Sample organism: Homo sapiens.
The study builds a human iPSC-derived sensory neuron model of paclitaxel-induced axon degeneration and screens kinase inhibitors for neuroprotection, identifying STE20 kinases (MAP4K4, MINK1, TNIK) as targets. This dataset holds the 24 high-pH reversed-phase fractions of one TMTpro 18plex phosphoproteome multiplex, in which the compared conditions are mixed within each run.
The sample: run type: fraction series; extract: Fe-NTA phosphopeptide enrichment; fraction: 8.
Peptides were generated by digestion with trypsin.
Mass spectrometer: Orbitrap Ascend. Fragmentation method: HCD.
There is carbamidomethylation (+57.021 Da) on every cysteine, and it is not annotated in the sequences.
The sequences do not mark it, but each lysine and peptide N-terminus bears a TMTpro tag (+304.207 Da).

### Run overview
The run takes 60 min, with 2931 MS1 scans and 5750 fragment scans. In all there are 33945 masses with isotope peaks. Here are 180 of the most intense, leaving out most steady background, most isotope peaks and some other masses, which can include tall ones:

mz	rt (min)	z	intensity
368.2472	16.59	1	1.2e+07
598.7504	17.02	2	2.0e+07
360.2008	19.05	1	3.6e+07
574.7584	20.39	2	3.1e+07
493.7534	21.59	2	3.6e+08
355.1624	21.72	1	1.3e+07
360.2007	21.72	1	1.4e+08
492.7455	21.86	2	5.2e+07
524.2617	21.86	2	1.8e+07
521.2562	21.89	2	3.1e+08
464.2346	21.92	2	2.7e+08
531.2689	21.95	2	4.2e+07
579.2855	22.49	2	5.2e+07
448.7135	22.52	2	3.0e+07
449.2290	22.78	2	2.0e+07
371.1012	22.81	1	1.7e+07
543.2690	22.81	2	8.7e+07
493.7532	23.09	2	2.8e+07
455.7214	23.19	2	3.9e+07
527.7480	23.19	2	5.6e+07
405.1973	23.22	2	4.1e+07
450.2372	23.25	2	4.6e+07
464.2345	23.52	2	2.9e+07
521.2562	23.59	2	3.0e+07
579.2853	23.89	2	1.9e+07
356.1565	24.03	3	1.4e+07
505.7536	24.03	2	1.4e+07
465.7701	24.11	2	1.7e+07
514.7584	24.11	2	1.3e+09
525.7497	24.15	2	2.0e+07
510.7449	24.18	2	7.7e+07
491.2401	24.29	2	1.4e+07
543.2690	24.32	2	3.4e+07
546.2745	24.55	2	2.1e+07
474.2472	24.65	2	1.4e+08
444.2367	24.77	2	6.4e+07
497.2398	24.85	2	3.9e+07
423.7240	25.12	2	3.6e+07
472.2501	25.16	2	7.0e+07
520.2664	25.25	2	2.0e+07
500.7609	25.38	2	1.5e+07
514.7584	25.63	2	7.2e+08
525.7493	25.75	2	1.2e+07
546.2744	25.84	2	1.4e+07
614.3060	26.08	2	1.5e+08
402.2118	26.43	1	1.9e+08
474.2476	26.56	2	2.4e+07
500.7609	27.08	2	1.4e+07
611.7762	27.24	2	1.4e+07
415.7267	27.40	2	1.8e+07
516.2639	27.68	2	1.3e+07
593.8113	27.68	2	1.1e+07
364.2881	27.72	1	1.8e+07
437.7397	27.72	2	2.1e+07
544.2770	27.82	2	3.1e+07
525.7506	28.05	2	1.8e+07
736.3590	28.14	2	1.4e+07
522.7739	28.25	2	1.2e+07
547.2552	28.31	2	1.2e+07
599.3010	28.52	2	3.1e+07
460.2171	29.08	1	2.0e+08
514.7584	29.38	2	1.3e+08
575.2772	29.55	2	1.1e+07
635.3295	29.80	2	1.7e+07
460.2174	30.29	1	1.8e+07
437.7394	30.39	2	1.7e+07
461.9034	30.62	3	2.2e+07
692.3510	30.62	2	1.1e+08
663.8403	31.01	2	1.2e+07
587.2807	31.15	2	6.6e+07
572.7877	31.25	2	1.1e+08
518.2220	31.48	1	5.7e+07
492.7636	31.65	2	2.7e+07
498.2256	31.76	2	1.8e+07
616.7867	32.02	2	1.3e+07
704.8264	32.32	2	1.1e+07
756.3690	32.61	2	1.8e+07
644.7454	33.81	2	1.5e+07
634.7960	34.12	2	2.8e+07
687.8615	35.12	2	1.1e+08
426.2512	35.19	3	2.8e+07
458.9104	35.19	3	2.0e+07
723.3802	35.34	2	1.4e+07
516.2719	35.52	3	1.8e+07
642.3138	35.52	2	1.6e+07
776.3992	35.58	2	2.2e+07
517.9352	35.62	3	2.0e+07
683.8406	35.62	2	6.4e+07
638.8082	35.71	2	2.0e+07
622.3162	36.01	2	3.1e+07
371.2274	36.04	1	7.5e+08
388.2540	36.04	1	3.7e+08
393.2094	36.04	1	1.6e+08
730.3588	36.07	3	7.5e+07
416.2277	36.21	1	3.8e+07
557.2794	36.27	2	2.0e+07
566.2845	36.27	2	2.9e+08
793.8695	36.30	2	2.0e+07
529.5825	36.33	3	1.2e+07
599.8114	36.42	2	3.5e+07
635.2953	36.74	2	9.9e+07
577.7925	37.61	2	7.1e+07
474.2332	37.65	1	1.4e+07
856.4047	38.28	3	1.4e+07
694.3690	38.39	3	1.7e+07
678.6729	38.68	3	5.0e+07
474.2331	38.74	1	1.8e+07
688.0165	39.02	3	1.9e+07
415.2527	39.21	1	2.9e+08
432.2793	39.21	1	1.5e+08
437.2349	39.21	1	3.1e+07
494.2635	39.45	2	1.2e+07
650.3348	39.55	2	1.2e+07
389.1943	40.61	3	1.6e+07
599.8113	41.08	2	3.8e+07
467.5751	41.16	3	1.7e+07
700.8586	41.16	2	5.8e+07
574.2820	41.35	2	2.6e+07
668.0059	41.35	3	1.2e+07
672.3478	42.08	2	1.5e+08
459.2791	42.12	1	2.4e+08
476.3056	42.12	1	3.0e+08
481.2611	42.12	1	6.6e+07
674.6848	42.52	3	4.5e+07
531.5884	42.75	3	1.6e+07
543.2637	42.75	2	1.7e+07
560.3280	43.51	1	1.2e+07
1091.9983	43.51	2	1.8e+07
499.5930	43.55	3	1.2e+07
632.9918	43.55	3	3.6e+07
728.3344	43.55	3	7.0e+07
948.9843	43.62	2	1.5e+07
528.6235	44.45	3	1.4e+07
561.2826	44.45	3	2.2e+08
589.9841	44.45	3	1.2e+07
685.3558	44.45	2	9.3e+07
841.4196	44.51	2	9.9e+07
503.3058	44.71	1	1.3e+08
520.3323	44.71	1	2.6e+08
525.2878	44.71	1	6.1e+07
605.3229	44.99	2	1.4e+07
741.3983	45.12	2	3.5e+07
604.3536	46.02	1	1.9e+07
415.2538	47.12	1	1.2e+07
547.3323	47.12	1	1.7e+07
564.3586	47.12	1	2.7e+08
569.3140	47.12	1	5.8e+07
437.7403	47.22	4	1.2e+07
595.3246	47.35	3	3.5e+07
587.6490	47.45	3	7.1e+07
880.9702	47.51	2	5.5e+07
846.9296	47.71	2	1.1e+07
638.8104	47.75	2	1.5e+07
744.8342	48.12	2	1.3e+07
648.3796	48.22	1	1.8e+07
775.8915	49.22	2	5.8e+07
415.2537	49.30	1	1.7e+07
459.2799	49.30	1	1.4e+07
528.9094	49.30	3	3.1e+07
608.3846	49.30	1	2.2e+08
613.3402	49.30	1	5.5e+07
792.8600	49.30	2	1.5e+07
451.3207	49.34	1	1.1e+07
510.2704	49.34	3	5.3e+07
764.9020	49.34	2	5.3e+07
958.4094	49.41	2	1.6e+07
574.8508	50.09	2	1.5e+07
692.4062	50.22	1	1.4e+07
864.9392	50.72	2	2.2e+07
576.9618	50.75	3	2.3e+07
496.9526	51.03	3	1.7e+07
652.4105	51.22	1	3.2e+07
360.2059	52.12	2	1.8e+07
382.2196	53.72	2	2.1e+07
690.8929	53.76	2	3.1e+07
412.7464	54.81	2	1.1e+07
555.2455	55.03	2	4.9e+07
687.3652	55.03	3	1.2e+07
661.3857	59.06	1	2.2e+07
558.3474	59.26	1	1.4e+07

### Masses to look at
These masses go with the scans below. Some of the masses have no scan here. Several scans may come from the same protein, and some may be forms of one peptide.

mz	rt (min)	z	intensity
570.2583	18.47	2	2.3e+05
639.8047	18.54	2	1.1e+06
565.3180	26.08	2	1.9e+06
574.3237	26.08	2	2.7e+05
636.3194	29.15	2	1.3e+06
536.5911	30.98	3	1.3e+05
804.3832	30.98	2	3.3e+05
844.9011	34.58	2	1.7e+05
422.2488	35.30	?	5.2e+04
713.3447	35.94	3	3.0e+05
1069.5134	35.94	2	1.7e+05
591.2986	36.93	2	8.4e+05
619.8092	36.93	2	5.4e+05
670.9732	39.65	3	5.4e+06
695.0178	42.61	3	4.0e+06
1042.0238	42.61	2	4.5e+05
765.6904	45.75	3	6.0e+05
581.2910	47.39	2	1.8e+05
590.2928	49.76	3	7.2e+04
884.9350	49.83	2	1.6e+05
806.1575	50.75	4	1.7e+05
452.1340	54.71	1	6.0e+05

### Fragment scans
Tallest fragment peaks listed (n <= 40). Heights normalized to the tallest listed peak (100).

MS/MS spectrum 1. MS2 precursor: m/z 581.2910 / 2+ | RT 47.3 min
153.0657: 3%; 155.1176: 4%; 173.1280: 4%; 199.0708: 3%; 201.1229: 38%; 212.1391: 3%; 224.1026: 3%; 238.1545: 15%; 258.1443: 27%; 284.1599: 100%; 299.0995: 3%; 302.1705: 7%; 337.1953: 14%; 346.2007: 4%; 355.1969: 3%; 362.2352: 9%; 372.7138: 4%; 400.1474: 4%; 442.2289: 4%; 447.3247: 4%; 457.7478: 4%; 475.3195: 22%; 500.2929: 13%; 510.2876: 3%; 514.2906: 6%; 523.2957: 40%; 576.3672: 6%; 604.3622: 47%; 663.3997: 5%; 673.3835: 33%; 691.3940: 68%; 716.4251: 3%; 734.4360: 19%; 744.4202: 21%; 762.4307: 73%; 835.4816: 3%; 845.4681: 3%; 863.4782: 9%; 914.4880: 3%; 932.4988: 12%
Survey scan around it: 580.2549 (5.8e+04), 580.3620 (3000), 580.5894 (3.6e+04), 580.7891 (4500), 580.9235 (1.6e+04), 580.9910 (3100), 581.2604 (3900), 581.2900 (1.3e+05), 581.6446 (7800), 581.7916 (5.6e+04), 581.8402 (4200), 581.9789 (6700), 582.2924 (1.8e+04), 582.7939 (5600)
Peak assignments: {"y2 +S(+79.97)L": 299.0995, "y3 +T": 400.1474, "b1 +G": 362.2352, "b2 +L": 475.3195, "b3 +E": 604.3622, "b4 +S": 691.3940, "b5 +A": 762.4307, "b6 +T": 863.4782, "y2-H3PO4": 201.1229, "y3-H3PO4": 302.1705, "b4-H2O": 673.3835, "b5-H2O": 744.4202, "b6-H2O": 845.4681, "b7-H3PO4": 932.4988, "a2": 447.3247, "a3": 576.3672, "a4": 663.3997, "a5": 734.4360, "a6": 835.4816}
Ranked matches:
* GLESATS(+79.97)L 0.99
Source protein: Ribonuclease H2 subunit A (RNASEH2A, O75792)

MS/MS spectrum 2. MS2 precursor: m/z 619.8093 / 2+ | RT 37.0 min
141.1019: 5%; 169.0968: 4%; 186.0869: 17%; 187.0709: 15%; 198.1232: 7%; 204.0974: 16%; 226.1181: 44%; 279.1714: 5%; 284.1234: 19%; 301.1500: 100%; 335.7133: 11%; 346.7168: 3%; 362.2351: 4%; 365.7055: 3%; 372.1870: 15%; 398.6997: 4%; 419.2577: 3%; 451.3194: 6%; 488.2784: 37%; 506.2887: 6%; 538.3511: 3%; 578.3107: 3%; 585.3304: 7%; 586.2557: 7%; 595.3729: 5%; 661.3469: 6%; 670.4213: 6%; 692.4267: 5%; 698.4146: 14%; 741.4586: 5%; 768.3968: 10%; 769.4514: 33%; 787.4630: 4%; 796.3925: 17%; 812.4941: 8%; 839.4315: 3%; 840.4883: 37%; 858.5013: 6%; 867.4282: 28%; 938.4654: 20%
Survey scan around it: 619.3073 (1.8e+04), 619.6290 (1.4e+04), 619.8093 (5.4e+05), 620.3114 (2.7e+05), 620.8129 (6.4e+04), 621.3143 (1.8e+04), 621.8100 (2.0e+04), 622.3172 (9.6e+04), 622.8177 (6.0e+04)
Peak assignments: {"y2 +QG": 204.0974, "y3 +P": 301.1500, "y4 +A": 372.1870, "b1 +G": 362.2351, "b2 +G": 419.2577, "b3 +S(+79.97)": 586.2557, "b5 +PL": 796.3925, "b6 +A": 867.4282, "b7 +A": 938.4654, "y2-H2O": 186.0869, "y2-NH3": 187.0709, "y3-NH3": 284.1234, "b3-H3PO4": 488.2784, "b4-H3PO4": 585.3304, "b5-H3PO4": 698.4146, "b6-H3PO4": 769.4514, "b7-H3PO4": 840.4883, "a5": 768.3968, "a6": 839.4315, "int. AP-CO": 141.1019, "int. AP": 169.0968, "int. PQ-CO": 198.1232, "int. PQ": 226.1181}
Ranked matches:
* GGS(+79.97)PLAAPQG 0.99
Source protein: Catenin delta-2 (CTNND2, Q9UQB3)

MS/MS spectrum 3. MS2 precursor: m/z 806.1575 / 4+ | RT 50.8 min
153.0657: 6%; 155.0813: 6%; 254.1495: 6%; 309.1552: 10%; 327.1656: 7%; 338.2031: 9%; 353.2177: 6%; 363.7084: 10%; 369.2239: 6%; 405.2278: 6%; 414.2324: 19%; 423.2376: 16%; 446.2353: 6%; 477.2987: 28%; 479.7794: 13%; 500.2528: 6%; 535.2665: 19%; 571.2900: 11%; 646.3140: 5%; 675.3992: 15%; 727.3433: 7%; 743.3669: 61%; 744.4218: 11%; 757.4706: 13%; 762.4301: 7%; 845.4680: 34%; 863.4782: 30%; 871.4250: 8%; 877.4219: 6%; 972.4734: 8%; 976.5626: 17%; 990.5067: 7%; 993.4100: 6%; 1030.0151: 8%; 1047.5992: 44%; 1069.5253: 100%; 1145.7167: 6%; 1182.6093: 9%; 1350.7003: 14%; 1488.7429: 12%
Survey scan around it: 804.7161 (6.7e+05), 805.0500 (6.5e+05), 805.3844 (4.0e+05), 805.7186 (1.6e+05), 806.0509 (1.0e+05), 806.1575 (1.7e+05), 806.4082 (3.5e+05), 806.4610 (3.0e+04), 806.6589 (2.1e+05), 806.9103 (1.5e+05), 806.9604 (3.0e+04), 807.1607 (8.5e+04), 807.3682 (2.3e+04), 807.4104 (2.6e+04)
Peak assignments: {"y4": 446.2353, "y6 +AE": 646.3140, "y7 +P": 743.3669, "y8 +Q": 871.4250, "y9 +T": 972.4734, "y10 +P": 1069.5253, "y10^2": 535.2665, "y11 +L": 1182.6093, "y13 +PA": 1350.7003, "b2 +TA": 477.2987, "b4 +PT": 675.3992, "b5 +S": 762.4301, "b6 +T": 863.4782, "b7 +I": 976.5626, "b8 +A": 1047.5992, "b5-H2O": 744.4218, "b6-H2O": 845.4680, "int. PG": 155.0813, "int. PGV": 254.1495, "int. PTQ-H2O": 309.1552, "int. PTQ": 327.1656, "int. PGVV": 353.2177, "int. PGVVM(+15.99)": 500.2528, "int. PGVVM(+15.99)A": 571.2900}
Ranked matches:
* TAPTSTIAPGVVM(+15.99)ASS(+79.97)PALPTQPAEEAAR 0.80
* TAPTSTIAPGVVM(+15.99)AS(+79.97)SPALPTQPAEEAAR 0.20
Source protein: Cyclic AMP-responsive element-binding protein 1 (CREB1, P16220)

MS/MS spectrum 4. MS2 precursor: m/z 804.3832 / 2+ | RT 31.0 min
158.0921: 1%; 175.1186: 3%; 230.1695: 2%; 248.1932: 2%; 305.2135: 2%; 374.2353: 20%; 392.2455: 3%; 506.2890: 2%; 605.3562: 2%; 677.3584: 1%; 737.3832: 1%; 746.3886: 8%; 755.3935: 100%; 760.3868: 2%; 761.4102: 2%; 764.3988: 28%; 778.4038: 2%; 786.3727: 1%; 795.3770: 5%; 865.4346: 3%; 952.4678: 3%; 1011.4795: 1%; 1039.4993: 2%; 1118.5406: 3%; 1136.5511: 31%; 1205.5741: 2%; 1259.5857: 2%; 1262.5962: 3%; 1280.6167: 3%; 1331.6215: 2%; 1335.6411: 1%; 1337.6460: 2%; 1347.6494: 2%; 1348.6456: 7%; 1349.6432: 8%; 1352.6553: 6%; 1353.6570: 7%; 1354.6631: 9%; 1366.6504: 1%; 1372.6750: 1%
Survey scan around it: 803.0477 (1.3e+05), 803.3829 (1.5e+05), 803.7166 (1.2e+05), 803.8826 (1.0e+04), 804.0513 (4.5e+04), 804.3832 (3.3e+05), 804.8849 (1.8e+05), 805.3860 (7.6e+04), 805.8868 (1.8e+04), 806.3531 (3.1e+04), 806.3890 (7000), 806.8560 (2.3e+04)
Peak assignments: {"y1 +R": 175.1186, "y7": 677.3584, "y8 +T": 778.4038, "y9 +S": 865.4346, "y10 +S": 952.4678, "y11 +S": 1039.4993, "y12 +P": 1136.5511, "b10": 1259.5857, "y1-NH3": 158.0921, "y8-H2O": 760.3868, "y12-H2O": 1118.5406, "precursor-H3PO4^2": 755.3935, "precursor-H2O^2": 795.3770, "cleaved tag": 305.2135}
Ranked matches:
* S(+79.97)PSSSTGSIASSR 0.99
Source protein: Disintegrin and metalloproteinase domain-containing protein 22 (ADAM22, Q9P0K1)

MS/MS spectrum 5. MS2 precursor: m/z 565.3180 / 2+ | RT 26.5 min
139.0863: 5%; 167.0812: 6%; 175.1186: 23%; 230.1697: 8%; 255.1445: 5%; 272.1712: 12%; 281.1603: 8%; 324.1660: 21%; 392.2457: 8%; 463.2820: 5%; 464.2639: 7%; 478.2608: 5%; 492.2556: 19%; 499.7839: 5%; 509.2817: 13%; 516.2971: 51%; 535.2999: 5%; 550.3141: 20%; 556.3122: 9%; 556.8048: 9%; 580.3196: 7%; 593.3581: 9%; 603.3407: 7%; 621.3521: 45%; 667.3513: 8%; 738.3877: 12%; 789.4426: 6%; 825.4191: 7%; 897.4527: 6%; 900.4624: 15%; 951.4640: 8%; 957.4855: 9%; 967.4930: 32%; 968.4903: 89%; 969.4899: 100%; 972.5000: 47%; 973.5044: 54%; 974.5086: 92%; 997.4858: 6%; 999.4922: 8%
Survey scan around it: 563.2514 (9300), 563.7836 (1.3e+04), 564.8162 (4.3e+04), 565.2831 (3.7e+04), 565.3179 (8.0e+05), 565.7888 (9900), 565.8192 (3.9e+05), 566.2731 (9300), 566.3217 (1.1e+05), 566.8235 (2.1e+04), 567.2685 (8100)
Peak assignments: {"y1 +R": 175.1186, "y2 +P": 272.1712, "y5 +PAS(-18.01)": 509.2817, "y5^2": 255.1445, "y6 +A": 580.3196, "y7 +S": 667.3513, "y8 +A": 738.3877, "b1 +S": 392.2457, "b2 +A": 463.2820, "b3 +S": 550.3141, "b4 +A": 621.3521, "b6 +PA": 789.4426, "y3-NH3": 324.1660, "y5-NH3": 492.2556, "b4-H2O": 603.3407, "a4": 593.3581, "precursor-H2O^2": 556.3122, "precursor-NH3^2": 556.8048}
Ranked matches:
* SASAPAS(-18.01)PR 0.90
Source protein: Catenin delta-2 (CTNND2, Q9UQB3)

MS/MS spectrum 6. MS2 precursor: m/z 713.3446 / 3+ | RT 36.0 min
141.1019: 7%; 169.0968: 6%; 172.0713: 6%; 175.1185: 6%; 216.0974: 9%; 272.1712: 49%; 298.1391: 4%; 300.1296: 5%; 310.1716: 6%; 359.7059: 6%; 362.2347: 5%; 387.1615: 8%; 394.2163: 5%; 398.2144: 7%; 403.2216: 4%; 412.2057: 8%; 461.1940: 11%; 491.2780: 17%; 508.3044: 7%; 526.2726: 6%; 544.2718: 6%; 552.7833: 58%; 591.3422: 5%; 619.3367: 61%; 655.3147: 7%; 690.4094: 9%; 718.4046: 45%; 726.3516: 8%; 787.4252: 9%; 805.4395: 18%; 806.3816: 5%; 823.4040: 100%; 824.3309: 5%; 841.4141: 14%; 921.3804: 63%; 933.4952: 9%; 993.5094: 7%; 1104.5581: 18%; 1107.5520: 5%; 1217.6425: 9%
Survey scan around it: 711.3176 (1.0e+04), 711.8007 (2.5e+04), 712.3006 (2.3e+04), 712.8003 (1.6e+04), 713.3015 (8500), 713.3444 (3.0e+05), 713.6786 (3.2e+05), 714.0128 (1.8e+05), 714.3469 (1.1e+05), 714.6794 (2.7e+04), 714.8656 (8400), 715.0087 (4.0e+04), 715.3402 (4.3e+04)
Peak assignments: {"y1 +R": 175.1185, "y2 +P": 272.1712, "y7": 824.3309, "y8 +P": 921.3804, "y8^2": 461.1940, "b1 +G": 362.2347, "b2 +E": 491.2780, "b3 +Q": 619.3367, "b4 +V": 718.4046, "b5 +S": 805.4395, "b6 +Q": 933.4952, "b8 +NG": 1104.5581, "b9 +L": 1217.6425, "y4-H3PO4": 398.2144, "y5-H3PO4": 526.2726, "y6-H3PO4": 655.3147, "y7-H3PO4": 726.3516, "y8-H3PO4": 823.4040, "y8-H3PO4^2": 412.2057, "y10-H3PO4": 993.5094, "y11-H3PO4": 1107.5520, "b5-H2O": 787.4252, "a3": 591.3422, "a4": 690.4094, "int. PA-CO": 141.1019, "int. PA": 169.0968, "int. NG": 172.0713, "int. SQ": 216.0974, "int. PAE": 298.1391, "int. QNG": 300.1296, "int. SQNG": 387.1615}
Ranked matches:
* GEQVSQNGLPAEQGS(+79.97)PR 0.99
Source protein: Spectrin beta chain, non-erythrocytic 1 (SPTBN1, Q01082)

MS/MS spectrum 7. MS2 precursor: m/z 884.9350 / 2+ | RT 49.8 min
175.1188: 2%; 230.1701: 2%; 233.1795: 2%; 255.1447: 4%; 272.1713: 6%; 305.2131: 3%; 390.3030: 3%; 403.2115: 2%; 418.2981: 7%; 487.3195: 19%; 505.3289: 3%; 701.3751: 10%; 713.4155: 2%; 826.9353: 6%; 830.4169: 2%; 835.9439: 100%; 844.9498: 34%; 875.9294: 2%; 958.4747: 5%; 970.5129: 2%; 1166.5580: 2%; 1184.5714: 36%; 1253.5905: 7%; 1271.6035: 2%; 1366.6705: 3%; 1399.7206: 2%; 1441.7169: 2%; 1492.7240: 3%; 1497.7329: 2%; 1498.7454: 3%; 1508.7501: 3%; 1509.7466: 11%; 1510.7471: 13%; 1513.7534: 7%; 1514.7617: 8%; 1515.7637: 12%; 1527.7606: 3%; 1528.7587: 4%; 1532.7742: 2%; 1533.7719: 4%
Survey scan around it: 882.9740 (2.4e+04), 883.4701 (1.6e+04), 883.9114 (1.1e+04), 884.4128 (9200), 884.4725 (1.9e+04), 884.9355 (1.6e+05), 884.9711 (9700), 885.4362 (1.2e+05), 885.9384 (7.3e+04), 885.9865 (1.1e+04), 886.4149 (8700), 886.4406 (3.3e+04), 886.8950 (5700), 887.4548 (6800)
Peak assignments: {"y1 +R": 175.1188, "y2 +P": 272.1713, "y3 +M": 403.2115, "y6 +GQL": 701.3751, "y7 +E": 830.4169, "y8 +Q": 958.4747, "y10 +PE": 1184.5714, "b1 +L": 418.2981, "y2-NH3": 255.1447, "y10-H2O": 1166.5580, "b2-H3PO4": 487.3195, "b4-H3PO4": 713.4155, "b6-H3PO4": 970.5129, "b10-H3PO4": 1399.7206, "a1": 390.3030, "precursor-H3PO4^2": 835.9439, "precursor-H2O^2": 875.9294, "cleaved tag": 305.2131}
Ranked matches:
* LS(+79.97)PEQEGQLMPR 0.99
Source protein: Integrator complex subunit 1 (INTS1, Q8N201)

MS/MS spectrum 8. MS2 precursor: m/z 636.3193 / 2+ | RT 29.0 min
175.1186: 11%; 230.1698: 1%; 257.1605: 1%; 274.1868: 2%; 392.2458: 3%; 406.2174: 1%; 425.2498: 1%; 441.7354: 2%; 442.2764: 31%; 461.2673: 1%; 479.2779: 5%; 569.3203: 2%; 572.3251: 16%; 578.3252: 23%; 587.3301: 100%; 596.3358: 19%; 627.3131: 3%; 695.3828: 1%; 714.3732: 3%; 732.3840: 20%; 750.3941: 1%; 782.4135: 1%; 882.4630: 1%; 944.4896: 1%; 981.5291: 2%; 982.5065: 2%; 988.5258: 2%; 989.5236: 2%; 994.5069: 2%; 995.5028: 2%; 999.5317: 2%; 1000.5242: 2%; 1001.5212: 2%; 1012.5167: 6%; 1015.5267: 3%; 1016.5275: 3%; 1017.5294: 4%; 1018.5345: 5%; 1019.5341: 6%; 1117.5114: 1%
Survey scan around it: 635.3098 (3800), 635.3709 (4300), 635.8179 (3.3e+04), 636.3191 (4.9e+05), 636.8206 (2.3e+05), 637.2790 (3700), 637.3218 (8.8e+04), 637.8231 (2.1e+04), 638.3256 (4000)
Peak assignments: {"y1 +R": 175.1186, "y2 +V": 274.1868, "y4 +PA": 442.2764, "b1 +S": 392.2458, "b2 +S": 479.2779, "y2-NH3": 257.1605, "y4-NH3": 425.2498, "y7-H3PO4": 695.3828, "y8-H3PO4": 782.4135, "b2-H2O": 461.2673, "b5-H3PO4": 732.3840, "b8-H3PO4": 999.5317, "precursor-H3PO4^2": 587.3301, "precursor-H2O^2": 627.3131}
Ranked matches:
* SSPSS(+79.97)PAVR 0.90
* SSPS(+79.97)SPAVR 0.10
Source protein: Trafficking protein particle complex subunit 14 (TRAPPC14, Q8WVR3)

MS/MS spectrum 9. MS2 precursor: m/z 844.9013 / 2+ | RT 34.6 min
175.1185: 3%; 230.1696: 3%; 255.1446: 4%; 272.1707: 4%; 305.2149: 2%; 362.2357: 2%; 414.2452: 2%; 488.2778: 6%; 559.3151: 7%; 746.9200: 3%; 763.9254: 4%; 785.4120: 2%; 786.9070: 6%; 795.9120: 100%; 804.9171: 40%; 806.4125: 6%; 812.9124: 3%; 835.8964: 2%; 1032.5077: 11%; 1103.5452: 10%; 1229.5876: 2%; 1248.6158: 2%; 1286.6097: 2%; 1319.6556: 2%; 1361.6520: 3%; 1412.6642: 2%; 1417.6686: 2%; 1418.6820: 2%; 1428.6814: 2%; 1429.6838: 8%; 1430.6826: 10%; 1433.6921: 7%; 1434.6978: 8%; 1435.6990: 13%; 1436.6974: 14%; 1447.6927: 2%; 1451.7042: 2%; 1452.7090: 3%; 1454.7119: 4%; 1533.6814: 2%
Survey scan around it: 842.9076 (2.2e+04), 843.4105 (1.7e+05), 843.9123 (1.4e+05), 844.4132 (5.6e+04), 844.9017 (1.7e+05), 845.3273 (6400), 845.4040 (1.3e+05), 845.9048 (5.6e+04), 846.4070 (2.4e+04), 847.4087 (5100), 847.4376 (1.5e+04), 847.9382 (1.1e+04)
Peak assignments: {"y1 +R": 175.1185, "y2 +P": 272.1707, "y4 +AA": 414.2452, "y8": 806.4125, "y10 +PE": 1032.5077, "y11 +A": 1103.5452, "b1 +G": 362.2357, "y2-NH3": 255.1446, "y13-H3PO4": 1229.5876, "b3-H3PO4": 488.2778, "b4-H3PO4": 559.3151, "b6-H3PO4": 785.4120, "b11-H3PO4": 1248.6158, "b12-H3PO4": 1319.6556, "precursor-H3PO4^2": 795.9120, "precursor-H2O^2": 835.8964, "cleaved tag": 305.2149}
Ranked matches:
* GGS(+79.97)APEGATYAAPR 0.99
Source protein: Catenin delta-2 (CTNND2, Q9UQB3)

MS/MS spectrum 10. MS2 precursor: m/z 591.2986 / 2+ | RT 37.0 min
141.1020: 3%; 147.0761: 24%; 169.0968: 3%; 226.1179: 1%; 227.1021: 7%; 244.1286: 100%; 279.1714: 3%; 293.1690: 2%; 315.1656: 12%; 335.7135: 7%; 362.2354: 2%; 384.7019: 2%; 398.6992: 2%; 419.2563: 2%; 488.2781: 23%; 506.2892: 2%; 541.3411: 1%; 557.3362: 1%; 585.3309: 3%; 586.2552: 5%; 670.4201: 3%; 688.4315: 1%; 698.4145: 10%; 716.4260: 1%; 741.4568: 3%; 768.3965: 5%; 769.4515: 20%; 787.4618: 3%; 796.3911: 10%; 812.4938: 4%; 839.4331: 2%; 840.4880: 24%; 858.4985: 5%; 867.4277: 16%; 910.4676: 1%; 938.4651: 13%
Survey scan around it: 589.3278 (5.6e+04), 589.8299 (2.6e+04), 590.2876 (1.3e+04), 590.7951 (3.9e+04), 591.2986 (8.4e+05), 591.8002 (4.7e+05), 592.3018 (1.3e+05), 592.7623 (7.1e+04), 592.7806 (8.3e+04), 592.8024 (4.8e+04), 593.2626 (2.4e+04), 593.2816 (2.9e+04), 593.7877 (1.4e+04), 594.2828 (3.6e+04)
Relative to scan 2, this peptide measures about 57.02 Da lighter. The two peak together, so the shorter may have broken off the longer in the ion source. The peaks in common include scan 2's b1, b2, b3, b5, b6 and b7. Moved by the same mass: scan 2's y2 to 147.0761 (y1 here), y3 to 244.1286 (y2 here), y4 to 315.1656 (y3 here).
Peak assignments: {"y1 +Q": 147.0761, "y2 +P": 244.1286, "y3 +A": 315.1656, "b1 +G": 362.2354, "b2 +G": 419.2563, "b3 +S(+79.97)": 586.2552, "b5 +PL": 796.3911, "b6 +A": 867.4277, "b7 +A": 938.4651, "y2-H2O": 226.1179, "y2-NH3": 227.1021, "b3-H3PO4": 488.2781, "b4-H3PO4": 585.3309, "b5-H3PO4": 698.4145, "b6-H3PO4": 769.4515, "b7-H3PO4": 840.4880, "a5": 768.3965, "a6": 839.4331, "a7": 910.4676, "int. AP-CO": 141.1020, "int. AP": 169.0968}
Ranked matches:
* GGS(+79.97)PLAAPQ 0.99
Source protein: Catenin delta-2 (CTNND2, Q9UQB3)

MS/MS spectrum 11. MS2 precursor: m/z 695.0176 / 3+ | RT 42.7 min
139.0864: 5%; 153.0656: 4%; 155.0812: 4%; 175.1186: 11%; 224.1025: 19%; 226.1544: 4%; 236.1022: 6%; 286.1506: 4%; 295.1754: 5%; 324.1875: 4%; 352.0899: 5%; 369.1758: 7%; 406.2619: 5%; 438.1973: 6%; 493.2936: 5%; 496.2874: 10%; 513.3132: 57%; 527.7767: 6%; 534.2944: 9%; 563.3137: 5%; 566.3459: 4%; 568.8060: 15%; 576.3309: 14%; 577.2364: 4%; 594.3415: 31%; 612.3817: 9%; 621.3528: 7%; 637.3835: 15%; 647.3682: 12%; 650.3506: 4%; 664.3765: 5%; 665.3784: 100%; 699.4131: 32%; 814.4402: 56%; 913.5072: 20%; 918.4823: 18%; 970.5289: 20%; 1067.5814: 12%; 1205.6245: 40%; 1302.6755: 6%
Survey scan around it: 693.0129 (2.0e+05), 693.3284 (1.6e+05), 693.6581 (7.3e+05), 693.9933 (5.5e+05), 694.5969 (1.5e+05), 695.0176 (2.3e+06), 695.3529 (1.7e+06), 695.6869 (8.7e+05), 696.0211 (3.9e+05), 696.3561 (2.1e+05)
Peak assignments: {"y1 +R": 175.1186, "y4 +PLQ": 513.3132, "y5 +V": 612.3817, "y6 +S": 699.4131, "y7 +D": 814.4402, "y8 +V": 913.5072, "y9 +G": 970.5289, "y10 +P": 1067.5814, "y10^2": 534.2944, "b1 +T": 406.2619, "b2 +S": 493.2936, "b3 +T": 594.3415, "b4 +A": 665.3784, "y2-NH3": 286.1506, "y4-NH3": 496.2874, "y11-H3PO4^2": 568.8060, "b3-H2O": 576.3309, "b4-H2O": 647.3682, "b7-H3PO4": 918.4823, "a3": 566.3459, "a4": 637.3835, "int. PG": 155.0812, "int. PSS(+79.97)": 352.0899, "int. PGVD": 369.1758}
Ranked matches:
* TSTAPSS(+79.97)PGVDSVPLQR 0.90
* TSTAPS(+79.97)SPGVDSVPLQR 0.05
Source protein: Catenin delta-2 (CTNND2, Q9UQB3)

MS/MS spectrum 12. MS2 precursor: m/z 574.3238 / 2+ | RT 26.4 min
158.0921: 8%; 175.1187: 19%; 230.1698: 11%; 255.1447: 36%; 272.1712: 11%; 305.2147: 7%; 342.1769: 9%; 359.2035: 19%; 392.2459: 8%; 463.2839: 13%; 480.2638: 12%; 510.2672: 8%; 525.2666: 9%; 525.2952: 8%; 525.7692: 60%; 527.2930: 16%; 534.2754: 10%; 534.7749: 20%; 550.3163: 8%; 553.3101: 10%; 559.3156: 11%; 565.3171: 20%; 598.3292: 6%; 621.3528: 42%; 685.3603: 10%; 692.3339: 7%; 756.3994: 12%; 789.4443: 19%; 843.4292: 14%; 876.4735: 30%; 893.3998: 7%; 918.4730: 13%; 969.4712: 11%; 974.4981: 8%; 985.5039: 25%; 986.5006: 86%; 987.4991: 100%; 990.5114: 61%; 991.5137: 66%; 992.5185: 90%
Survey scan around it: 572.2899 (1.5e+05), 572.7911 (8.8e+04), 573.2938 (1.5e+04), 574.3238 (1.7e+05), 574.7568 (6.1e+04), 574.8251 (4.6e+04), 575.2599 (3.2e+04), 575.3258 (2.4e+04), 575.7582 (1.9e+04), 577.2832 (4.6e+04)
Compared with scan 5, this peptide measures about 18.01 Da heavier. Recurring here: that scan's b1, b2, b3, b4, b6, y1 and y2. Moved by the same mass: that scan's y5 to 527.2930, y6 to 598.3292, y7 to 685.3603, y8 to 756.3994.
Peak assignments: {"y1 +R": 175.1187, "y2 +P": 272.1712, "y3 +S": 359.2035, "y5 +PA": 527.2930, "y6 +A": 598.3292, "y7 +S": 685.3603, "y8 +A": 756.3994, "b1 +S": 392.2459, "b2 +A": 463.2839, "b3 +S": 550.3163, "b4 +A": 621.3528, "b6 +PA": 789.4443, "b7 +S": 876.4735, "y1-NH3": 158.0921, "y2-NH3": 255.1447, "y3-NH3": 342.1769, "y5-NH3": 510.2672, "precursor-H2O^2": 565.3171, "cleaved tag": 305.2147}
Ranked matches:
* SASAPASPR 0.99
Source protein: Catenin delta-2 (CTNND2, Q9UQB3)

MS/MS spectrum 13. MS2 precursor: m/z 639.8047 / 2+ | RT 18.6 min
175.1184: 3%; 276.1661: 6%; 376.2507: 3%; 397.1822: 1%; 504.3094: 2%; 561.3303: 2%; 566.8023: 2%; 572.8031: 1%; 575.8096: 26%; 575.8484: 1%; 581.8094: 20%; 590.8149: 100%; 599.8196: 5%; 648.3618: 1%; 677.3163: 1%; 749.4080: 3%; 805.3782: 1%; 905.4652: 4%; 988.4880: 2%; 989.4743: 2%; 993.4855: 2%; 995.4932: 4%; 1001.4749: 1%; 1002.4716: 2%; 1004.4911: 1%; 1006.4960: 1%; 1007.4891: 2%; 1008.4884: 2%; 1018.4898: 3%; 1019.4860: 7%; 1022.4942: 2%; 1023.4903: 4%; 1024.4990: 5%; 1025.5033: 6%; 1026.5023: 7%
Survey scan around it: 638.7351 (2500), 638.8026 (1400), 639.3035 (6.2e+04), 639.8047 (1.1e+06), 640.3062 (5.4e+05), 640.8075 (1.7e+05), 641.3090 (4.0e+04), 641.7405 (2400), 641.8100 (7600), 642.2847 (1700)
Peak assignments: {"y1 +R": 175.1184, "y2 +T": 276.1661, "b1 +A": 376.2507, "b2 +Q": 504.3094, "b3 +G": 561.3303, "b4 +S": 648.3618, "b5 +T": 749.4080, "y7-H3PO4": 677.3163, "y8-H3PO4": 805.3782, "b7-H3PO4": 905.4652, "precursor-H3PO4^2": 590.8149}
Ranked matches:
* AQGSTSS(+79.97)TR 0.60
* AQGSTS(+79.97)STR 0.35
Source protein: Tyrosine-protein phosphatase non-receptor type substrate 1 (SIRPA, P78324)

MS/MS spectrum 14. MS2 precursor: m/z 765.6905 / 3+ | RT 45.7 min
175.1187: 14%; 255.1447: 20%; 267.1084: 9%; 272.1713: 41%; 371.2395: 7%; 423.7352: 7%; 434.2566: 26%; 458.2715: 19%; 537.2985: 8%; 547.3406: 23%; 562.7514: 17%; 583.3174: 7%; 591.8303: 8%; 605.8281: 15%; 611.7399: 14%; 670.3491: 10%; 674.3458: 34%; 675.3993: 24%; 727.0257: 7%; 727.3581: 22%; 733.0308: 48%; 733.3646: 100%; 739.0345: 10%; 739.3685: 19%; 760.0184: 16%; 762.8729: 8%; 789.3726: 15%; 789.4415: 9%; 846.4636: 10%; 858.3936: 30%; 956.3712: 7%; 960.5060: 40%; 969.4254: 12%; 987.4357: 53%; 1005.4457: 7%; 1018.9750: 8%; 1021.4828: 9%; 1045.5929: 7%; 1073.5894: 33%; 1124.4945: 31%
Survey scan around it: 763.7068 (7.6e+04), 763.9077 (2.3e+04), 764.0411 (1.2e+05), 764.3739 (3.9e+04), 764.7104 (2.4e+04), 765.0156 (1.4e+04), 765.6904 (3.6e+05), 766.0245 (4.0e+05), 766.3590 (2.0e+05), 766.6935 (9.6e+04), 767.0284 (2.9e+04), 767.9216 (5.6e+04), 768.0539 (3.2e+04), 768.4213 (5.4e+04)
Peak assignments: {"y1 +R": 175.1187, "y2 +P": 272.1713, "y3 +V": 371.2395, "y4 +S": 458.2715, "y6 +SE": 674.3458, "y7 +D": 789.3726, "y8 +S(+79.97)": 956.3712, "y10^2 +HE": 611.7399, "b1 +E": 434.2566, "b2 +I": 547.3406, "b3 +Q": 675.3993, "b4 +N": 789.4415, "b5 +G": 846.4636, "b6 +N": 960.5060, "b7 +L": 1073.5894, "b8^2 +H": 605.8281, "b9^2 +E": 670.3491, "y2-NH3": 255.1447, "y8-H3PO4": 858.3936, "y9-H3PO4": 987.4357, "y10-H3PO4": 1124.4945, "y10-H3PO4^2": 562.7514, "a7": 1045.5929, "precursor-H3PO4^3": 733.0308, "precursor-NH3^3": 760.0184, "int. HE": 267.1084, "precursor-H3PO4^3 isotope": 733.3646}
Ranked matches:
* EIQNGNLHES(+79.97)DSESVPR 0.99
Source protein: Kinectin (KTN1, Q86UP2)

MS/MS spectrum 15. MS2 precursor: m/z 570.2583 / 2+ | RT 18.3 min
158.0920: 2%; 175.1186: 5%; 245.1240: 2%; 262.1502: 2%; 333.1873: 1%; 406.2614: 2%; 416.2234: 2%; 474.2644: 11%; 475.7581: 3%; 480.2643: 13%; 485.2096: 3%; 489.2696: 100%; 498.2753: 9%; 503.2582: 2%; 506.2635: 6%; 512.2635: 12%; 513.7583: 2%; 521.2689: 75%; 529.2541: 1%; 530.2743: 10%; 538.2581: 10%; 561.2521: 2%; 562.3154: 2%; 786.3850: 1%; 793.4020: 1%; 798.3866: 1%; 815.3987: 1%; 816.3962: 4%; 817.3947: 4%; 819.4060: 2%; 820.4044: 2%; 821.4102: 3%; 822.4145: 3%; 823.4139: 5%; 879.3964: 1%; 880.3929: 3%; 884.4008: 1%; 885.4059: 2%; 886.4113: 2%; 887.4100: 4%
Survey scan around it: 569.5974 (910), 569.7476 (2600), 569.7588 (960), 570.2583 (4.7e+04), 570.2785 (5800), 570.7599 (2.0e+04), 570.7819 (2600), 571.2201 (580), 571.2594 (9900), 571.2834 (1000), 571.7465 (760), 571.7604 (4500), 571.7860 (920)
Peak assignments: {"y1 +R": 175.1186, "y2 +S": 262.1502, "y3 +A": 333.1873, "b1 +T": 406.2614, "y1-NH3": 158.0920, "y2-NH3": 245.1240, "y4-CH4SO": 416.2234, "y5-CH4SO": 503.2582, "b3-H3PO4": 562.3154, "precursor-H3PO4^2": 521.2689, "precursor-CH4SO^2": 538.2581, "precursor-H2O^2": 561.2521}
Ranked matches:
* TS(+79.97)SM(+15.99)ASR 0.45
* TSS(+79.97)M(+15.99)ASR 0.40
Source protein: Thioredoxin-interacting protein (TXNIP, Q9H3M7)

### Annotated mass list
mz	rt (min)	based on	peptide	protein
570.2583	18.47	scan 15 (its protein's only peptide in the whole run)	TS(+79.97)SM(+15.99)ASR (site uncertain)	TXNIP (rests on one peptide)
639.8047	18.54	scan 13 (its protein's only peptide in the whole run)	AQGSTSS(+79.97)TR (site uncertain)	SIRPA (rests on one peptide)
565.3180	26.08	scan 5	SASAPAS(-18.01)PR	CTNND2
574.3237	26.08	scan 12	SASAPASPR	CTNND2
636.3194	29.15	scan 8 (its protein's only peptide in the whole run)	SSPSS(+79.97)PAVR (site uncertain)	TRAPPC14 (rests on one peptide)
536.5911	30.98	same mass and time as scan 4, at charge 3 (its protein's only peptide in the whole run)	S(+79.97)PSSSTGSIASSR	ADAM22 (rests on one peptide)
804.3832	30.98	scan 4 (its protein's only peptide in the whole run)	S(+79.97)PSSSTGSIASSR	ADAM22 (rests on one peptide)
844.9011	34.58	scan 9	GGS(+79.97)APEGATYAAPR	CTNND2
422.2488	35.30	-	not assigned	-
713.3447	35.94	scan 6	GEQVSQNGLPAEQGS(+79.97)PR	SPTBN1
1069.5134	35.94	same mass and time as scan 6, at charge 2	GEQVSQNGLPAEQGS(+79.97)PR	SPTBN1
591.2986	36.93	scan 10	GGS(+79.97)PLAAPQ	CTNND2
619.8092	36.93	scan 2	GGS(+79.97)PLAAPQG	CTNND2
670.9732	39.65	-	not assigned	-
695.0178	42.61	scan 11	TSTAPSS(+79.97)PGVDSVPLQR (site uncertain)	CTNND2
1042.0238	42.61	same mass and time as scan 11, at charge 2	TSTAPSS(+79.97)PGVDSVPLQR (site uncertain)	CTNND2
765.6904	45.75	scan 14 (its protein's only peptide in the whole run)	EIQNGNLHES(+79.97)DSESVPR	KTN1 (rests on one peptide)
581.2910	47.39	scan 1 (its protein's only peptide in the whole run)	GLESATS(+79.97)L	RNASEH2A (rests on one peptide)
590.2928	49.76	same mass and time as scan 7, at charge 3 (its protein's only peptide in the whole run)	LS(+79.97)PEQEGQLMPR	INTS1 (rests on one peptide)
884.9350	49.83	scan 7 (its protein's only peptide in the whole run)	LS(+79.97)PEQEGQLMPR	INTS1 (rests on one peptide)
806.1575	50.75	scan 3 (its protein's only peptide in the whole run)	TAPTSTIAPGVVM(+15.99)ASS(+79.97)PALPTQPAEEAAR (site uncertain)	CREB1 (rests on one peptide)
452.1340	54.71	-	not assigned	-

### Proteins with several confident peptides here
- Scans 2, 5, 9, 10, 11 and 12: 5 peptides of Catenin delta-2 (CTNND2, Q9UQB3). These scans cover residues 265-274, 283-296, 455-471 and 1070-1078 of its 1225 residues.